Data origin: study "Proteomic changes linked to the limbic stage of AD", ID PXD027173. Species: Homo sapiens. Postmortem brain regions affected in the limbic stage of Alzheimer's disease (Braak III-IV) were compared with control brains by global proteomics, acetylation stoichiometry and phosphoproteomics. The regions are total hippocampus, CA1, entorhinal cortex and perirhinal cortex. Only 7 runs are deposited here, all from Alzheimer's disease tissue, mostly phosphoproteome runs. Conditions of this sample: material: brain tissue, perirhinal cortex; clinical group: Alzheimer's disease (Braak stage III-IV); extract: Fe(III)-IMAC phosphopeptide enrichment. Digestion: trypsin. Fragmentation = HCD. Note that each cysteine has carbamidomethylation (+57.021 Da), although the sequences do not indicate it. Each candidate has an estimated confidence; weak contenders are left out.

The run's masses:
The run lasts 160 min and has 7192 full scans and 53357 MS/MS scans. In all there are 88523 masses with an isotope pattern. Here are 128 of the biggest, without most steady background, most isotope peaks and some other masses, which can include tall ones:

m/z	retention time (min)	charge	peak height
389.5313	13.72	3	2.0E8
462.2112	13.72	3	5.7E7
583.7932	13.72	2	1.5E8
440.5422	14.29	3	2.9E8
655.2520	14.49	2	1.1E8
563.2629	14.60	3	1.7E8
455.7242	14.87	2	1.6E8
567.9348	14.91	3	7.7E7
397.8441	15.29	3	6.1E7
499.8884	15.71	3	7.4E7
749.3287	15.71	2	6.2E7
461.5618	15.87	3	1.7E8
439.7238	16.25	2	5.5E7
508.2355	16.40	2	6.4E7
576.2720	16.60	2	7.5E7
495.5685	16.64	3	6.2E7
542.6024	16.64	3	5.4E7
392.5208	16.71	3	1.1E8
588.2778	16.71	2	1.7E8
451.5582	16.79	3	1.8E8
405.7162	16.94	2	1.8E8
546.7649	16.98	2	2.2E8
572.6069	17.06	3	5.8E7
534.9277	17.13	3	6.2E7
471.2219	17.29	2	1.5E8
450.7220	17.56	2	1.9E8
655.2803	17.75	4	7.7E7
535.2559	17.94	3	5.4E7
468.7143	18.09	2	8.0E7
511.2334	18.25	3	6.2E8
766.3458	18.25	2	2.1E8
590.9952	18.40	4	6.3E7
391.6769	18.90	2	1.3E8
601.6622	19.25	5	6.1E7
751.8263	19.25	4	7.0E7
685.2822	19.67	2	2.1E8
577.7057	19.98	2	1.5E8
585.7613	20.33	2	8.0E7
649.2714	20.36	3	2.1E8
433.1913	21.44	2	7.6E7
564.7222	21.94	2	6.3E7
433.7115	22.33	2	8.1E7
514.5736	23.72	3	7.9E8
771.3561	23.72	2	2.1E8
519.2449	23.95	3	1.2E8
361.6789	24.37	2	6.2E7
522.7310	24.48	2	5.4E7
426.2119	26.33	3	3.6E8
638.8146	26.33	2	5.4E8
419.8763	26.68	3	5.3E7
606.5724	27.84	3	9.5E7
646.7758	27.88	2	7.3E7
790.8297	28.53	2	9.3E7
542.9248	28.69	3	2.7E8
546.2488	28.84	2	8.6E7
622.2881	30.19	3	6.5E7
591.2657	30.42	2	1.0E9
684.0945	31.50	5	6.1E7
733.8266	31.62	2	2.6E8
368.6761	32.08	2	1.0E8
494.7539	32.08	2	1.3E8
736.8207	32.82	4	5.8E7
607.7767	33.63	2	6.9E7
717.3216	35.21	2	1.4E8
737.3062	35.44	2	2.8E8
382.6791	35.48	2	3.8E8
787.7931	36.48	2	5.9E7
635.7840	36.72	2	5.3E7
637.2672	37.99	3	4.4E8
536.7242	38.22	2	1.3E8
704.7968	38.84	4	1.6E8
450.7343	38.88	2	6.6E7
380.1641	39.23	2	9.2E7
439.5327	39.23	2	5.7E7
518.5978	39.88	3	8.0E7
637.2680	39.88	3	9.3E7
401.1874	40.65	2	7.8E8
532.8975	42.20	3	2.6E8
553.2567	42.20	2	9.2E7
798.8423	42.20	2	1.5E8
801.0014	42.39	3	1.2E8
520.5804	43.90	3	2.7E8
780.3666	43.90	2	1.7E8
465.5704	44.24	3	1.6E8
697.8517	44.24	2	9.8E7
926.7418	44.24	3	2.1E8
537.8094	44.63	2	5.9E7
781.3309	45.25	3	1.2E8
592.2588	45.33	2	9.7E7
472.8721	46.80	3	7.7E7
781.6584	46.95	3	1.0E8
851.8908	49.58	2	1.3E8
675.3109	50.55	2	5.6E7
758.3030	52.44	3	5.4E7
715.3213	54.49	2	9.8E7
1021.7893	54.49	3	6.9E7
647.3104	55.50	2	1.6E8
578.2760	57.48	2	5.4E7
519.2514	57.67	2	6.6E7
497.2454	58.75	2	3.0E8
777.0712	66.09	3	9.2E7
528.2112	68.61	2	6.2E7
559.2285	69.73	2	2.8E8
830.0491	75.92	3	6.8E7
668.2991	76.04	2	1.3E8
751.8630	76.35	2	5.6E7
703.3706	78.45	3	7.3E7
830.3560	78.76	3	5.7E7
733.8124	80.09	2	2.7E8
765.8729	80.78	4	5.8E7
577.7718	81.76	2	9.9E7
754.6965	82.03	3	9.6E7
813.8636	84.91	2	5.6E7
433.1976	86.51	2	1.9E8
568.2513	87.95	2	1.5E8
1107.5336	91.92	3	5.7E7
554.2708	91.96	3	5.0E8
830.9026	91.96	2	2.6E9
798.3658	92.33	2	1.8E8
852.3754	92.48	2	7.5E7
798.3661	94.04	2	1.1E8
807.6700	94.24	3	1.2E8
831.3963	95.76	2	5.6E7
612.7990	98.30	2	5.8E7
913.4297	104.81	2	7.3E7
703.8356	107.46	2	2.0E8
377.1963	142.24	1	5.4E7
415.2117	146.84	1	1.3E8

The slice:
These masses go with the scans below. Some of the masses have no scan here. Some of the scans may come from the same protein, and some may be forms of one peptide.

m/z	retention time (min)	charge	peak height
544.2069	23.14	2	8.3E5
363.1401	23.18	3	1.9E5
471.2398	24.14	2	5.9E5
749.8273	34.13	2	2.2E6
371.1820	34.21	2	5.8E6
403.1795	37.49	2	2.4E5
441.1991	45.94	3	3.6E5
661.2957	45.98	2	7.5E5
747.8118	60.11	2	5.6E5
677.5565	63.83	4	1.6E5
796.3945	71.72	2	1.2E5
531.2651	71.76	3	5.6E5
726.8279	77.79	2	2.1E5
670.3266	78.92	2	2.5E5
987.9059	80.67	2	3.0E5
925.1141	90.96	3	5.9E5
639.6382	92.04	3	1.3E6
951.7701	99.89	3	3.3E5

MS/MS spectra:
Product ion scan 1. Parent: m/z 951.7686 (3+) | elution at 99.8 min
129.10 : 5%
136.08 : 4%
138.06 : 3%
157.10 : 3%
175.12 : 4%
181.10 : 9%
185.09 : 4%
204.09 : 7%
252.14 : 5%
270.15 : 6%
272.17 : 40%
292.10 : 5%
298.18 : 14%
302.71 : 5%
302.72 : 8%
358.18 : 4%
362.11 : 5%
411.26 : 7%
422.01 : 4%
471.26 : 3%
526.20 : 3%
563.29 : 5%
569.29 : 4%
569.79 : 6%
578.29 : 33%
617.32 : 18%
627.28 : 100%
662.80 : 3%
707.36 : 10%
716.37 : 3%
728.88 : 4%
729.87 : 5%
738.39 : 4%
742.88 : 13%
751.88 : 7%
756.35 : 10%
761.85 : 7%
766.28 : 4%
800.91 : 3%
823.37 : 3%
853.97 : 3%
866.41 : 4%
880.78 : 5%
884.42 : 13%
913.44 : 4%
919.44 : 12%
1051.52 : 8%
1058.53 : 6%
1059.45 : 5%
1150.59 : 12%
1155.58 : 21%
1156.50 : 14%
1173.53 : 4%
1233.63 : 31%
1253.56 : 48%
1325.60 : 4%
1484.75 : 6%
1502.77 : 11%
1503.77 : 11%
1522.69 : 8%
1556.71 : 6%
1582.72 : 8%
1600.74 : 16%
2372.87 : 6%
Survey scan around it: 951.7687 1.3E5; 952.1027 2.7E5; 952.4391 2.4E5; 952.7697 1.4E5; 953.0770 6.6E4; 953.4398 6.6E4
Annotated peaks: 136.08 is imm(Y), 157.10 is a2, 175.12 is y1, 185.09 is b2, 252.14 is internal-PTA-18, 270.15 is internal-PTA, 272.17 is y2, 298.18 is b3, 358.18 is internal-PPY, 411.26 is b4, 471.26 is internal-PPYL, 526.20 is y4, 578.29 is y10-98(2+), 617.32 is b13-98(2+), 627.28 is y10(2+), 662.80 is y11(2+), 716.37 is b15-98(2+), 751.88 is b16-98(2+), 756.35 is b15-18(2+), 761.85 is y13(2+), 766.28 is y6-17, 1051.52 is b11, 1058.53 is y9-98, 1059.45 is y8, 1150.59 is b12, 1155.58 is y10-98, 1156.50 is y9, 1233.63 is b13-98, 1253.56 is y10, 1502.77 is b16-98, 1503.77 is b16-98+i, 1522.69 is y13, 1582.72 is b16-18, 1600.74 is b16
Putative peptide: SPLLSASHSGNVT(+79.97)PTAPPYLQESS(+79.97)PR, 0.85; alternatively SPLLSASHSGNVT(+79.97)PTAPPYLQES(+79.97)SPR, 0.10

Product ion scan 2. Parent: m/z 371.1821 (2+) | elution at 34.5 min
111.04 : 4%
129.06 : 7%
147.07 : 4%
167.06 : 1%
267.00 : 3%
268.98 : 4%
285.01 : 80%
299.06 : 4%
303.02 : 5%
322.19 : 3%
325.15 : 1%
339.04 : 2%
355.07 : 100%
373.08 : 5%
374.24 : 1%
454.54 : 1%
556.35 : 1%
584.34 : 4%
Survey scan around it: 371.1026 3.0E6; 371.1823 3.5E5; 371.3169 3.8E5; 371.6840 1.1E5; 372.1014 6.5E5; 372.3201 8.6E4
Annotated peaks: 322.19 is p-98(2+), 556.35 is y6-98
Putative peptide: SS(+79.97)GGLLK, 0.30; alternatively S(+79.97)SGGLLK, 0.30

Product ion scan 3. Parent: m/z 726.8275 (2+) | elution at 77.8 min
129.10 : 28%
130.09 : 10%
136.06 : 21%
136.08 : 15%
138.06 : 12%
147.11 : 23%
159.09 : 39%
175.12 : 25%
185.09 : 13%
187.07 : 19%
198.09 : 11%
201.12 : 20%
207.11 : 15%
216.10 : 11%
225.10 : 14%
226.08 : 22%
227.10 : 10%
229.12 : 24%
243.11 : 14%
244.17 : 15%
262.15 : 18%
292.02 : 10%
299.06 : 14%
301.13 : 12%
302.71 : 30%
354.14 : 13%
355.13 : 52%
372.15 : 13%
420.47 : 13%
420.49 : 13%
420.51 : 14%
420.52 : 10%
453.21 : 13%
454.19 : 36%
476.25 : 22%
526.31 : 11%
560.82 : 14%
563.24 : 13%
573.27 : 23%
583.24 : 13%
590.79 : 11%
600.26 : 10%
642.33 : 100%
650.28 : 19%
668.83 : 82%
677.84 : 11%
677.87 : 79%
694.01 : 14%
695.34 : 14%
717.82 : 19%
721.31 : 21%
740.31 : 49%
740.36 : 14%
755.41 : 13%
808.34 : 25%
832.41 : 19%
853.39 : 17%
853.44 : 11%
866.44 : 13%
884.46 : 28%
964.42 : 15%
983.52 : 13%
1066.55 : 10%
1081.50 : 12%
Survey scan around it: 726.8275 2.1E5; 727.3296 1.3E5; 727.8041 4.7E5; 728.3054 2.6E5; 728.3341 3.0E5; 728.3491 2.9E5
Annotated peaks: 129.10 is y1-18, 130.09 is y1-17, 147.11 is y1, 201.12 is internal-EV-28, 225.10 is b2-18, 226.08 is b2-17, 229.12 is internal-EV, 243.11 is b2, 354.14 is b3-18, 355.13 is b3-17, 372.15 is b3, 453.21 is b4-18, 454.19 is b4-17, 476.25 is y4, 583.24 is b5-17, 600.26 is b5, 642.33 is y6-98, 677.84 is p-98(2+), 695.34 is b6-18, 717.82 is p-18(2+), 740.31 is y6, 755.41 is y7-98, 853.39 is y7, 884.46 is y8-98, 964.42 is y8-18, 983.52 is y9-98, 1081.50 is y9
Putative peptide: QNEVEIPS(+79.97)PTMK, 0.98

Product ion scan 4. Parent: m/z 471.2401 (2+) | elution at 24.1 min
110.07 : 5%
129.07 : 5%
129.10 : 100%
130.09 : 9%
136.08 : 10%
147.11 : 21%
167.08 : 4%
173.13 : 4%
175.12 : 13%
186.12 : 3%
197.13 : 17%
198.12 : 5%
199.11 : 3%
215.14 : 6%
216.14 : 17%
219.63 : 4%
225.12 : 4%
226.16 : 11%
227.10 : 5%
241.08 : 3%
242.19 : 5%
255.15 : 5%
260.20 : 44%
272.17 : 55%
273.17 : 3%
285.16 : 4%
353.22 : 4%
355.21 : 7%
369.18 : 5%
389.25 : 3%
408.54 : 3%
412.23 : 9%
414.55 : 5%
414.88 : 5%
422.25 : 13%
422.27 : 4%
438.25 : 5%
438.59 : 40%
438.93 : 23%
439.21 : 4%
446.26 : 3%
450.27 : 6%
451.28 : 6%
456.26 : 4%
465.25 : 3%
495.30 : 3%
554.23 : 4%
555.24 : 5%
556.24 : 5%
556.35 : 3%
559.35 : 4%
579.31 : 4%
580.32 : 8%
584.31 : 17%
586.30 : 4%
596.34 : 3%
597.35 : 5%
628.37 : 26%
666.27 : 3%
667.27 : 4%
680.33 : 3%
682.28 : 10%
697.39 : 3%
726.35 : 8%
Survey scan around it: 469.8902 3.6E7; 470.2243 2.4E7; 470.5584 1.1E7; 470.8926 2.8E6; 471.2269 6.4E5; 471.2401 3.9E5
Annotated peaks: 129.10 is y1-18, 130.09 is y1-17, 147.11 is y1, 198.12 is b2-18, 199.11 is b2-17, 216.14 is b2, 242.19 is y2-18, 260.20 is y2, 285.16 is b3-98, 422.25 is p-98(2+), 446.26 is y4, 559.35 is y5, 584.31 is b6-98, 628.37 is y6-98, 682.28 is b6, 697.39 is b7-98, 726.35 is y6
Putative peptide: SKS(+79.97)LADIK, 0.90

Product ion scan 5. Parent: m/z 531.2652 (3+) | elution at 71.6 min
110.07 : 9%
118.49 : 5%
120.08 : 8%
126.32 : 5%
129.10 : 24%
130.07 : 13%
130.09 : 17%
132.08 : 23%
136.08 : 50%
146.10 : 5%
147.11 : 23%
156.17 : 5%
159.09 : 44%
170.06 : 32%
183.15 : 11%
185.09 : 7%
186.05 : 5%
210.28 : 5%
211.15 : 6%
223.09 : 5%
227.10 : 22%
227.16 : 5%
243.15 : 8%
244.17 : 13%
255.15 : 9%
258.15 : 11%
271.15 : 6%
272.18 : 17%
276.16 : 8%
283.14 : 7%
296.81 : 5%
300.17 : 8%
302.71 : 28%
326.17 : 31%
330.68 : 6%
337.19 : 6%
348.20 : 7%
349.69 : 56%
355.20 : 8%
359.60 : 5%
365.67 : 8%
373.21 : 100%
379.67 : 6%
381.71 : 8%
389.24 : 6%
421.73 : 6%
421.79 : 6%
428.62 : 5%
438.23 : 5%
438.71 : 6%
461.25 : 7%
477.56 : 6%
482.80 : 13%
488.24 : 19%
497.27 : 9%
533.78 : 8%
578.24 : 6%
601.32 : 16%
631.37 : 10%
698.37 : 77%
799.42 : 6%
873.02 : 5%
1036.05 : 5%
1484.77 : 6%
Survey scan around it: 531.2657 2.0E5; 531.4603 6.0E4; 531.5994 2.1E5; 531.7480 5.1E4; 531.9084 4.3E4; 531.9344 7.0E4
Annotated peaks: 129.10 is y1-18, 130.09 is y1-17, 147.11 is y1, 159.09 is imm(W), 183.15 is internal-PI-28, 211.15 is internal-PI, 227.10 is internal-PE, 258.15 is y2-18, 272.18 is a2, 276.16 is y2, 300.17 is b2, 326.17 is internal-PID, 348.20 is b6-98(2+), 349.69 is y6(2+), 355.20 is y3-18, 373.21 is y3, 438.71 is b7-18(2+), 488.24 is y4, 533.78 is y10-98(2+), 578.24 is b4-17, 601.32 is y5, 698.37 is y6, 799.42 is y7
Putative peptide: WLKS(+79.97)PTTPIDPEK, 0.95

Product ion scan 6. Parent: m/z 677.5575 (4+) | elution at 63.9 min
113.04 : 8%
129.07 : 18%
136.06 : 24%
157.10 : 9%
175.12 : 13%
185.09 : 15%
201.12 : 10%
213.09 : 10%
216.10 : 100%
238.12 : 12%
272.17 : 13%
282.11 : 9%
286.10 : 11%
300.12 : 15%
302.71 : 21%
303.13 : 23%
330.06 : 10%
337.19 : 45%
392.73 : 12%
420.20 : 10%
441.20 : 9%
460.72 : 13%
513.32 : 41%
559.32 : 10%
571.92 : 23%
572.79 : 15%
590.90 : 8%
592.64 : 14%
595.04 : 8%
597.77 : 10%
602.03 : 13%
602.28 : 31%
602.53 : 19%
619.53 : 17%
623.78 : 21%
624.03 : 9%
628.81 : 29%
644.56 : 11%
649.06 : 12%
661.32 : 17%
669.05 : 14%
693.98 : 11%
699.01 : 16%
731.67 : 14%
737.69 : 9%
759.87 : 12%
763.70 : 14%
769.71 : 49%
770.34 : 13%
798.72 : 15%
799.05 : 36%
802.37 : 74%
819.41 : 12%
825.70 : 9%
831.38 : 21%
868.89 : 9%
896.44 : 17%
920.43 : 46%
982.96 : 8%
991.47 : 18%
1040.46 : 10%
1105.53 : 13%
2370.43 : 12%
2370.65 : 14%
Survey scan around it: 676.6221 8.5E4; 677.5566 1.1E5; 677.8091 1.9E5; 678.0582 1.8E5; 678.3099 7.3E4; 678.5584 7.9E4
Annotated peaks: 175.12 is y1, 216.10 is b2, 282.11 is internal-SPD-18, 286.10 is b3-17, 300.12 is internal-SPD, 303.13 is b3, 392.73 is y6(2+), 441.20 is internal-PDLD, 513.32 is y4, 572.79 is y10(2+), 602.03 is y21(4+), 602.28 is y21(4+)+i, 602.53 is y21(4+)+2i, 623.78 is y22(4+), 624.03 is y22(4+)+i, 693.98 is y18(3+), 731.67 is y19(3+), 802.37 is y21(3+), 819.41 is y15-98(2+), 831.38 is y22(3+), 982.96 is y17(2+), 991.47 is y18-98(2+), 1040.46 is y18(2+), 1105.53 is y20-98(2+)
Putative peptide: TNSPDLDTQS(+79.97)LSHSSGTDRDPLQR, 0.50; alternatively TNSPDLDTQSLS(+79.97)HSSGTDRDPLQR, 0.35; alternatively TNSPDLDTQSLSHS(+79.97)SGTDRDPLQR, 0.05

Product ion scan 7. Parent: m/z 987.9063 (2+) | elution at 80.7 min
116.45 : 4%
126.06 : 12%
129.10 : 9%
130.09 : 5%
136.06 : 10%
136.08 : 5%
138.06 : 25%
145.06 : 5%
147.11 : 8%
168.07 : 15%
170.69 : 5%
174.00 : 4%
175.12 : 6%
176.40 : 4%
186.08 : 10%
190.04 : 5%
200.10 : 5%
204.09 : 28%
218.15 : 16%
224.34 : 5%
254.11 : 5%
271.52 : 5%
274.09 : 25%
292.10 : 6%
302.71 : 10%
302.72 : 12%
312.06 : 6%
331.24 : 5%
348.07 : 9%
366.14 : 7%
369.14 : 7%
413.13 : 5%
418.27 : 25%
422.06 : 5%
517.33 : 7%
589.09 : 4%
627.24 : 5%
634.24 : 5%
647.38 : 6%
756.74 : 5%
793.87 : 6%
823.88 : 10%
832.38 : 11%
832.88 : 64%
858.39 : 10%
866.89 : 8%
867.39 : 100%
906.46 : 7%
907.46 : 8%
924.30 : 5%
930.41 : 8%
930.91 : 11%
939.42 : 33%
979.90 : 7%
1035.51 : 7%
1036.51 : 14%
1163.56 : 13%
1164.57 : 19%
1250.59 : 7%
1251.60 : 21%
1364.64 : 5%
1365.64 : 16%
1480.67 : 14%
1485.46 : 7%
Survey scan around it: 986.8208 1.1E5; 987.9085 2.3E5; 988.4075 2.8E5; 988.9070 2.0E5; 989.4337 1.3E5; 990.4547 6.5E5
Annotated peaks: no assignments
Putative peptide: none found

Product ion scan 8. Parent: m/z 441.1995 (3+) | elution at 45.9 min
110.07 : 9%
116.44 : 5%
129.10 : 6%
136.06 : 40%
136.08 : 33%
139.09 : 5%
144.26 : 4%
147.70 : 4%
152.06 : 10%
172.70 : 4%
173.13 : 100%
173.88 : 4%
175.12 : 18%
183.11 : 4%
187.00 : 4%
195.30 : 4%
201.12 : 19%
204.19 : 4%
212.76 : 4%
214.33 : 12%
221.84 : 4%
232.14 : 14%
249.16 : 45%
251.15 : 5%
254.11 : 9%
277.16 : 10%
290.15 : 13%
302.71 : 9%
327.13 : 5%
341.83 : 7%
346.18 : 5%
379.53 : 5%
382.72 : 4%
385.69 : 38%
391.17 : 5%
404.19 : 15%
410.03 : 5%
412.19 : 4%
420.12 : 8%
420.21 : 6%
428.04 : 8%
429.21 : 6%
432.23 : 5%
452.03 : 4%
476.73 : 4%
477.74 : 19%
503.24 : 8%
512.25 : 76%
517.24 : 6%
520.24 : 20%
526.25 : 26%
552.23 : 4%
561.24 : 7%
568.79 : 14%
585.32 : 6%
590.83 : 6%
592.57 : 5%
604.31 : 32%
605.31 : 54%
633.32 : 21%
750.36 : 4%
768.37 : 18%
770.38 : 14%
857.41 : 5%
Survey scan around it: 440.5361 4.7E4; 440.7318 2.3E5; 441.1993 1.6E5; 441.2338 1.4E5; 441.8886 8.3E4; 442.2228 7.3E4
Annotated peaks: 110.07 is imm(H), 173.13 is a2, 175.12 is y1, 183.11 is b2-18, 201.12 is b2, 251.15 is internal-HL, 290.15 is y2, 385.69 is y6(2+), 412.19 is y10(3+), 420.21 is y7-18(2+), 429.21 is y7(2+), 477.74 is y8(2+), 512.25 is y9-98(2+), 520.24 is y4, 552.23 is y9-18(2+), 561.24 is y9(2+), 568.79 is y10-98(2+), 633.32 is y5, 770.38 is y6, 857.41 is y7
Putative peptide: SLS(+79.97)PSHLTEDR, 0.99

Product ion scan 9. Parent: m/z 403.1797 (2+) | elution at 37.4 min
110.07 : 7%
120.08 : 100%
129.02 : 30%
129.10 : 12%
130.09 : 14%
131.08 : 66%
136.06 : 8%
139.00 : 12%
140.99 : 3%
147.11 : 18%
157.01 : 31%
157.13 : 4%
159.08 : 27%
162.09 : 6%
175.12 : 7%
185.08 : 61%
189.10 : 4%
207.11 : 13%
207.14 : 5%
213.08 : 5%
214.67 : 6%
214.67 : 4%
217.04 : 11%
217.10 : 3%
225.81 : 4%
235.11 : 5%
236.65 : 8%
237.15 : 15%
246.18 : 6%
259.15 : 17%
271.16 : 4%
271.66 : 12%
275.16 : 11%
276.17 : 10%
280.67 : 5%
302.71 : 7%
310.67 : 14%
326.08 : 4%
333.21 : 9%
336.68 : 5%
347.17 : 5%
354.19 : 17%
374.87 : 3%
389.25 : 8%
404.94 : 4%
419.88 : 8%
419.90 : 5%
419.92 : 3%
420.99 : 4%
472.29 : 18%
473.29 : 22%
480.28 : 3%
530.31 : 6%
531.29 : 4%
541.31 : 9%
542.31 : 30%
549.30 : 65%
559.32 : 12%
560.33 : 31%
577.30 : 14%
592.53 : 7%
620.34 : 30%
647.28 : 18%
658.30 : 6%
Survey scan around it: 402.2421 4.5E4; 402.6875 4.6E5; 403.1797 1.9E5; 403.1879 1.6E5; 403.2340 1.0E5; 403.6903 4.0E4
Annotated peaks: 120.08 is imm(F), 129.10 is y1-18, 130.09 is y1-17, 131.08 is a2, 147.11 is y1, 159.08 is b2, 207.11 is internal-FS-28, 217.10 is internal-FS-18, 235.11 is internal-FS, 246.18 is y2, 275.16 is y5-98(2+), 310.67 is y6-98(2+), 326.08 is b3, 333.21 is y3, 354.19 is p-98(2+), 480.28 is y4, 549.30 is y5-98, 620.34 is y6-98, 647.28 is y5
Putative peptide: SAS(+79.97)FSVK, 0.99

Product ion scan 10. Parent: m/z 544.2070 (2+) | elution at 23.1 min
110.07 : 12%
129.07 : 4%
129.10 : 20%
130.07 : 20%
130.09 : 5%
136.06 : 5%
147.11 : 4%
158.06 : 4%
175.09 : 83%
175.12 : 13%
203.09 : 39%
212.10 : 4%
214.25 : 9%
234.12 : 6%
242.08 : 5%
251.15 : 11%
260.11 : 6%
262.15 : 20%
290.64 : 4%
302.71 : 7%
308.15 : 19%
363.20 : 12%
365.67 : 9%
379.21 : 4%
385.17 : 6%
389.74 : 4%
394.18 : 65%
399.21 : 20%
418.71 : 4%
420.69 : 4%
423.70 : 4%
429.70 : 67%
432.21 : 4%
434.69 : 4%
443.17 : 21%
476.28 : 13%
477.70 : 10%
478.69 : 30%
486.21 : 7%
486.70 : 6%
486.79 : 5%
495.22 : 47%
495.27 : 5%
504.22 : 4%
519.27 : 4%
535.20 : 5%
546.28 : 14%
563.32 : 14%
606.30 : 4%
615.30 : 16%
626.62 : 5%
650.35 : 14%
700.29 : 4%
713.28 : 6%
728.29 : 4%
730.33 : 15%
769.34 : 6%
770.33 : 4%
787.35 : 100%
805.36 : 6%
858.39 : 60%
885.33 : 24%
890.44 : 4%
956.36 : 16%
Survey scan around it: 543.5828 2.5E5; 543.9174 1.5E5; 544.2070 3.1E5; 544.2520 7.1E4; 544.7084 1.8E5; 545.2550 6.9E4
Annotated peaks: 110.07 is imm(H), 129.07 is internal-AG, 175.09 is a2, 175.12 is y1, 203.09 is b2, 260.11 is b3, 262.15 is y2, 308.15 is y5-98(2+), 365.67 is y6-98(2+), 394.18 is y7-98(2+), 399.21 is y3, 429.70 is y8-98(2+), 443.17 is y7(2+), 478.69 is y8(2+), 495.22 is p-98(2+), 535.20 is p-18(2+), 546.28 is y4, 615.30 is y5-98, 713.28 is y5, 728.29 is b7-98, 730.33 is y6-98, 787.35 is y7-98, 858.39 is y8-98, 885.33 is y7, 956.36 is y8
Putative peptide: MAGDS(+79.97)FHSR, 0.99

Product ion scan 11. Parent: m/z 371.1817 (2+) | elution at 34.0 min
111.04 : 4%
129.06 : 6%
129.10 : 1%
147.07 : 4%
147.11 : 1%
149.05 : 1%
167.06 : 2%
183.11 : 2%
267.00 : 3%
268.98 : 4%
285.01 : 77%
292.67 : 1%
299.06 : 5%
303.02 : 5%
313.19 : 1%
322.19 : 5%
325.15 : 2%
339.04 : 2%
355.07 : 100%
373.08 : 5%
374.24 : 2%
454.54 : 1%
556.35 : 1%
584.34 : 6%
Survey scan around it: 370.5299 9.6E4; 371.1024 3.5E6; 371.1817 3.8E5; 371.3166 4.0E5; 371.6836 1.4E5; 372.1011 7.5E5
Annotated peaks: 129.10 is y1-18, 147.11 is y1, 322.19 is p-98(2+), 556.35 is y6-98
Putative peptide: SS(+79.97)GGLLK, 0.50; alternatively S(+79.97)SGGLLK, 0.40

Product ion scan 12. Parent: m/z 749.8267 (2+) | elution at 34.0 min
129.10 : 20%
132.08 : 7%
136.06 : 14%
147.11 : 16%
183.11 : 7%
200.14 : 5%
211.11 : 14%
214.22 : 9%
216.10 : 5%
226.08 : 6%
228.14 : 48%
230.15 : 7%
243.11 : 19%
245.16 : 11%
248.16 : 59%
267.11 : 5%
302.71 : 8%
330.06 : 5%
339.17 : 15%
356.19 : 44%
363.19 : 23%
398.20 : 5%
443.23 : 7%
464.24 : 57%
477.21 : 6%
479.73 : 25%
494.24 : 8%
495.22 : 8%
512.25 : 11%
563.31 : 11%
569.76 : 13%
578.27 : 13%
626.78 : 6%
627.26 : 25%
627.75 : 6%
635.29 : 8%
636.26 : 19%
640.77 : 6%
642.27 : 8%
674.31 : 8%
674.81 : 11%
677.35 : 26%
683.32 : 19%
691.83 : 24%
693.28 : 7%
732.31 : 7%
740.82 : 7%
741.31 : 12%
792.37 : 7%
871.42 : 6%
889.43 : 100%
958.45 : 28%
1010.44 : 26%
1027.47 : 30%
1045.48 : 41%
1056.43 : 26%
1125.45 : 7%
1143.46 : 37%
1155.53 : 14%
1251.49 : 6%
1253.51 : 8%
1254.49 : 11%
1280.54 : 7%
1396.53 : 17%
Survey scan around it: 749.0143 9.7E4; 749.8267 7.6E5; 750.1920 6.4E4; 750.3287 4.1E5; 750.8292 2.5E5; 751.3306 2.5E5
Annotated peaks: 129.10 is y1-18, 147.11 is y1, 200.14 is a2, 211.11 is b2-17, 216.10 is internal-QS, 228.14 is b2, 230.15 is y2-18, 243.11 is internal-NQ, 248.16 is y2, 339.17 is b3-17, 356.19 is b3, 363.19 is y3, 443.23 is b4, 464.24 is y4, 479.73 is y9-98(2+), 512.25 is b5-98, 563.31 is y5, 627.26 is y11-18(2+), 627.75 is y11-17(2+), 636.26 is y11(2+), 642.27 is internal-PDNVTD, 677.35 is y6, 693.28 is y12(2+), 740.82 is p-18(2+), 741.31 is p-17(2+), 792.37 is y7, 871.42 is y8-18, 889.43 is y8, 958.45 is y9-98, 1045.48 is y10-98, 1056.43 is y9, 1125.45 is y10-18, 1143.46 is y10, 1251.49 is b11, 1253.51 is y11-18, 1254.49 is y11-17
Putative peptide: LNQSS(+79.97)PDNVTDTK, 0.99

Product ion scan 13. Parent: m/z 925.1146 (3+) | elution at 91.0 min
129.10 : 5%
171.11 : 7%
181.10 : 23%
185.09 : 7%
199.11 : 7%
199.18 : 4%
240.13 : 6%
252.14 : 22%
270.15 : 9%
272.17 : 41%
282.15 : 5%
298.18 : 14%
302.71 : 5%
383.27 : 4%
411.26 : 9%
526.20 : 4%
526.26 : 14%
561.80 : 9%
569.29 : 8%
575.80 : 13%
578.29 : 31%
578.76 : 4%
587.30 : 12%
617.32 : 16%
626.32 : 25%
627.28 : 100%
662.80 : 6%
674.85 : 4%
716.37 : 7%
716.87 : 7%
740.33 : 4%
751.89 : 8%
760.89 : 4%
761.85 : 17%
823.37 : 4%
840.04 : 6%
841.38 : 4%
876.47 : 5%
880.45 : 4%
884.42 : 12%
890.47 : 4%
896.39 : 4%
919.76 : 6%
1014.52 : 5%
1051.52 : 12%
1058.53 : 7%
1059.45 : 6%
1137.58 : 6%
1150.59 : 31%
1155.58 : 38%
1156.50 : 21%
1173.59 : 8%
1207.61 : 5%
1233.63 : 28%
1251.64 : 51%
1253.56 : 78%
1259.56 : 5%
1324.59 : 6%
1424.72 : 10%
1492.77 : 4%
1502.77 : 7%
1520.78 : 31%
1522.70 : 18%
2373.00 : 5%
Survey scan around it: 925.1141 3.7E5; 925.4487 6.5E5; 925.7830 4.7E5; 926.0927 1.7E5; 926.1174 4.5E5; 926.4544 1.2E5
Relative to scan 1, this peptide measures about 79.96 Da lighter. Recurring here: that scan's y4, y8, y9, y10, y10(2+), y11(2+), y13 and y13(2+). Shifted by that mass: scan 1's b16 to 1520.78.
Annotated peaks: 171.11 is internal-TP-28, 181.10 is internal-TP-18, 185.09 is b2, 199.11 is internal-TP, 252.14 is internal-PTA-18, 270.15 is internal-PTA, 272.17 is y2, 298.18 is b3, 383.27 is a4, 411.26 is b4, 526.20 is y4, 526.26 is b11(2+), 575.80 is b12(2+), 578.29 is y10-98(2+), 578.76 is y9(2+), 617.32 is b13-18(2+), 626.32 is b13(2+), 627.28 is y10(2+), 662.80 is y11(2+), 674.85 is b14(2+), 716.37 is b15-18(2+), 716.87 is b15-18(2+)+i, 751.89 is b16-18(2+), 760.89 is b16(2+), 761.85 is y13(2+), 880.45 is b9, 896.39 is y7, 1051.52 is b11, 1058.53 is y9-98, 1059.45 is y8, 1150.59 is b12, 1155.58 is y10-98, 1156.50 is y9, 1233.63 is b13-18, 1251.64 is b13, 1253.56 is y10, 1324.59 is y11, 1424.72 is y13-98, 1492.77 is a16, 1502.77 is b16-18, 1520.78 is b16, 1522.70 is y13
Putative peptide: SPLLSASHSGNVTPTAPPYLQESS(+79.97)PR, 0.90; alternatively SPLLSASHSGNVTPTAPPYLQES(+79.97)SPR, 0.10

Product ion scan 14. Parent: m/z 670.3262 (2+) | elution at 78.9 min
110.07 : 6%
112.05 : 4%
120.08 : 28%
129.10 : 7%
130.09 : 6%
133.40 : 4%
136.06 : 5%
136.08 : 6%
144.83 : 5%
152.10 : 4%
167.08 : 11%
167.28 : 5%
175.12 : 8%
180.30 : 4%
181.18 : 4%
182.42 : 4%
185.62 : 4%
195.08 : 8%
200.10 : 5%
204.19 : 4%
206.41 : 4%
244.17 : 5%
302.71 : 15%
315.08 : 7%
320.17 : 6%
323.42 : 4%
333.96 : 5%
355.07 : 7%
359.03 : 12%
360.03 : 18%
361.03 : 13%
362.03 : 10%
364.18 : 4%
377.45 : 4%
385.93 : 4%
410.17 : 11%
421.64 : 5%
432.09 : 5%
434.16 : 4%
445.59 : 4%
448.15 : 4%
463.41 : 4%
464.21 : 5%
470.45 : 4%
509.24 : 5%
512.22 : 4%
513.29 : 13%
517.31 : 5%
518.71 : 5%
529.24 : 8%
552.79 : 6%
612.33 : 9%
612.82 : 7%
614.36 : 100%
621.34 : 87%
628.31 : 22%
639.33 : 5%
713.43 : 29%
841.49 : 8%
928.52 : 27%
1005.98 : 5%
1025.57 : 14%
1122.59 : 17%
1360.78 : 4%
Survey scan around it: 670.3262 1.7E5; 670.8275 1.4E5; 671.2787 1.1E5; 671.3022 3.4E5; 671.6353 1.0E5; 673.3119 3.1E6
Annotated peaks: 120.08 is imm(F), 175.12 is y1, 315.08 is b2, 513.29 is y9(2+), 517.31 is y4, 529.24 is b5-98, 614.36 is y5, 621.34 is p-98(2+), 628.31 is b6-98, 713.43 is y6, 841.49 is y7, 928.52 is y8, 1025.57 is y9
Putative peptide: FS(+79.97)PSQVPIQTR, 0.99

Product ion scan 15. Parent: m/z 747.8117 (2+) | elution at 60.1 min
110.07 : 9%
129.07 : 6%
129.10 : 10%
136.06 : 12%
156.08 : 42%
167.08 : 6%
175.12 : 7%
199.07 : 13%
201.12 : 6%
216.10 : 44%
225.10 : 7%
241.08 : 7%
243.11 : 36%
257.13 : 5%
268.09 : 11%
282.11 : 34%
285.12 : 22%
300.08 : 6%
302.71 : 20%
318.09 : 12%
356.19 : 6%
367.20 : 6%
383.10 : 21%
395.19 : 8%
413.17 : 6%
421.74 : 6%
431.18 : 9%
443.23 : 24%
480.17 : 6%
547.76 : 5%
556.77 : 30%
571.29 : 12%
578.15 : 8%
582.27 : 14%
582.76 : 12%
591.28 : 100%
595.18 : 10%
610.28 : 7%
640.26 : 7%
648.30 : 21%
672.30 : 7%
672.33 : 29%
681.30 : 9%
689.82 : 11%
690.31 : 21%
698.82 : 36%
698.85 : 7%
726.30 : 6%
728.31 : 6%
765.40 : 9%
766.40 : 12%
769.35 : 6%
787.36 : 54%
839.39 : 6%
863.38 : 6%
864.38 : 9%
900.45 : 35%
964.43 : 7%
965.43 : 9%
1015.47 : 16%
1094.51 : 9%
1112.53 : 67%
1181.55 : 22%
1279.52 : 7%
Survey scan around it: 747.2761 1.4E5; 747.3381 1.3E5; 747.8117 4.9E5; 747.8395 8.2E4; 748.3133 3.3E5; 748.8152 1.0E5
Annotated peaks: 110.07 is imm(H), 156.08 is y1, 199.07 is b2-17, 201.12 is internal-SL, 216.10 is b2, 225.10 is y2-18, 243.11 is y2, 285.12 is b3-98, 356.19 is y3, 383.10 is b3, 443.23 is y4, 547.76 is y10-18(2+), 556.77 is y10(2+), 571.29 is y5, 578.15 is b5-17, 591.28 is y11-98(2+), 595.18 is b5, 610.28 is b6-98, 640.26 is y11(2+), 648.30 is y12-98(2+), 672.33 is y6, 698.82 is p-98(2+), 769.35 is y7-18, 787.36 is y7, 900.45 is y8, 1015.47 is y9, 1094.51 is y10-18, 1112.53 is y10, 1181.55 is y11-98, 1279.52 is y11
Putative peptide: TNS(+79.97)PDLDTQSLSH, 0.99

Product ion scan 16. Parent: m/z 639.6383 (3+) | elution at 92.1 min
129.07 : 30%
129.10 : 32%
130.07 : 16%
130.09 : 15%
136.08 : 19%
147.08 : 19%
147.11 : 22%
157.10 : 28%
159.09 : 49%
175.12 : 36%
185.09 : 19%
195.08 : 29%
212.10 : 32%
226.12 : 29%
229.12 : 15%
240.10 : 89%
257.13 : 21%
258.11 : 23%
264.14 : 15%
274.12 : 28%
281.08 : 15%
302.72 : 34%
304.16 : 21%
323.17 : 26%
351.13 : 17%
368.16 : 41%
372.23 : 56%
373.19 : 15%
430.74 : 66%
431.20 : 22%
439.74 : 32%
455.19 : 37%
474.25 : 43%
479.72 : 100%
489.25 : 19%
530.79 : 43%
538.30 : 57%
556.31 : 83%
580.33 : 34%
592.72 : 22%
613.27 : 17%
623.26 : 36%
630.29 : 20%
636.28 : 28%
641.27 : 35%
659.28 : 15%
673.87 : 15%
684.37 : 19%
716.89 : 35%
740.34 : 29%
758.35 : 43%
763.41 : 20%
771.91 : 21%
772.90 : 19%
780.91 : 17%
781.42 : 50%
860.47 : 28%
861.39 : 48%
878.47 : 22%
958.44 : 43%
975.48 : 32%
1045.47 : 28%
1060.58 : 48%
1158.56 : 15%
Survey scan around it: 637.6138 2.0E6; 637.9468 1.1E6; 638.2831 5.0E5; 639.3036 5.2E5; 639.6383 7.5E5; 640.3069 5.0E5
Annotated peaks: 129.10 is y1-18, 130.09 is y1-17, 147.11 is y1, 157.10 is internal-SP-28, 159.09 is imm(W), 185.09 is internal-SP, 226.12 is internal-PQ, 240.10 is b2-18, 257.13 is internal-QQ, 258.11 is b2, 274.12 is internal-SW, 323.17 is internal-PPQ, 368.16 is b3-18, 372.23 is y3, 373.19 is internal-SWV, 430.74 is y8-98(2+), 431.20 is y7(2+), 455.19 is b4-18, 474.25 is y9-98(2+), 479.72 is y8(2+), 530.79 is y10-98(2+), 538.30 is y5-98, 580.33 is y11-98(2+), 636.28 is y5, 641.27 is b5-18, 659.28 is b5, 716.89 is y13-98(2+), 740.34 is b6-18, 758.35 is b6, 763.41 is y7-98, 780.91 is y14-98(2+), 781.42 is y14-98(2+)+i, 860.47 is y8-98, 861.39 is y7, 958.44 is y8, 1045.47 is y9, 1060.58 is y10-98, 1158.56 is y10
Putative peptide: EQQSWVISPPQPS(+79.97)PQK via the M+1 peak, 0.98

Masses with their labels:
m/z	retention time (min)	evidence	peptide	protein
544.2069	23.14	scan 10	MAGDS(+79.97)FHSR	ABLIM2
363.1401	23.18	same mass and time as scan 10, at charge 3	MAGDS(+79.97)FHSR	ABLIM2
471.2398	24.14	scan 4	SKS(+79.97)LADIK	CAMSAP2
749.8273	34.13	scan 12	LNQSS(+79.97)PDNVTDTK	CAMSAP2
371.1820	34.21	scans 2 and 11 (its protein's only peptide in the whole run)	SS(+79.97)GGLLK (site uncertain)	KCNK17 (rests on one peptide)
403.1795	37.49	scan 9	SAS(+79.97)FSVK	CAMSAP2
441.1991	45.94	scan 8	SLS(+79.97)PSHLTEDR	ZC3H13
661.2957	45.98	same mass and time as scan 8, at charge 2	SLS(+79.97)PSHLTEDR	ZC3H13
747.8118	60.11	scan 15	TNS(+79.97)PDLDTQSLSH	ABLIM2
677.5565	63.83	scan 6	TNSPDLDTQS(+79.97)LSHSSGTDRDPLQR (site uncertain)	ABLIM2
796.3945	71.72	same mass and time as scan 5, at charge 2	WLKS(+79.97)PTTPIDPEK	CAMSAP2
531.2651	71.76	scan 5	WLKS(+79.97)PTTPIDPEK	CAMSAP2
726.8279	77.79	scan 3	QNEVEIPS(+79.97)PTMK	PDE4A
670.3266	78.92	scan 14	FS(+79.97)PSQVPIQTR	CAMSAP2
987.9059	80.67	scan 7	no label	-
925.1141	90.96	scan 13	SPLLSASHSGNVTPTAPPYLQESS(+79.97)PR (site uncertain)	PIP4P2
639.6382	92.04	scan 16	EQQSWVISPPQPS(+79.97)PQK via the M+1 peak	CAMSAP2
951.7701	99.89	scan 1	SPLLSASHSGNVT(+79.97)PTAPPYLQESS(+79.97)PR (site uncertain)	PIP4P2

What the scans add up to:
- Scans 4, 5, 9, 12, 14 and 16: 6 peptides of Calmodulin-regulated spectrin-associated protein 2 (CAMSAP2, Q08AD1). These scans cover residues 595-607, 842-849, 859-871, 924-939, 978-984 and 1018-1028 of its 1489 residues.
- Scans 6, 10 and 15: 3 peptides of Actin-binding LIM protein 2 (ABLIM2, Q6H8Q1). These scans cover residues 474-506 of its 611 residues.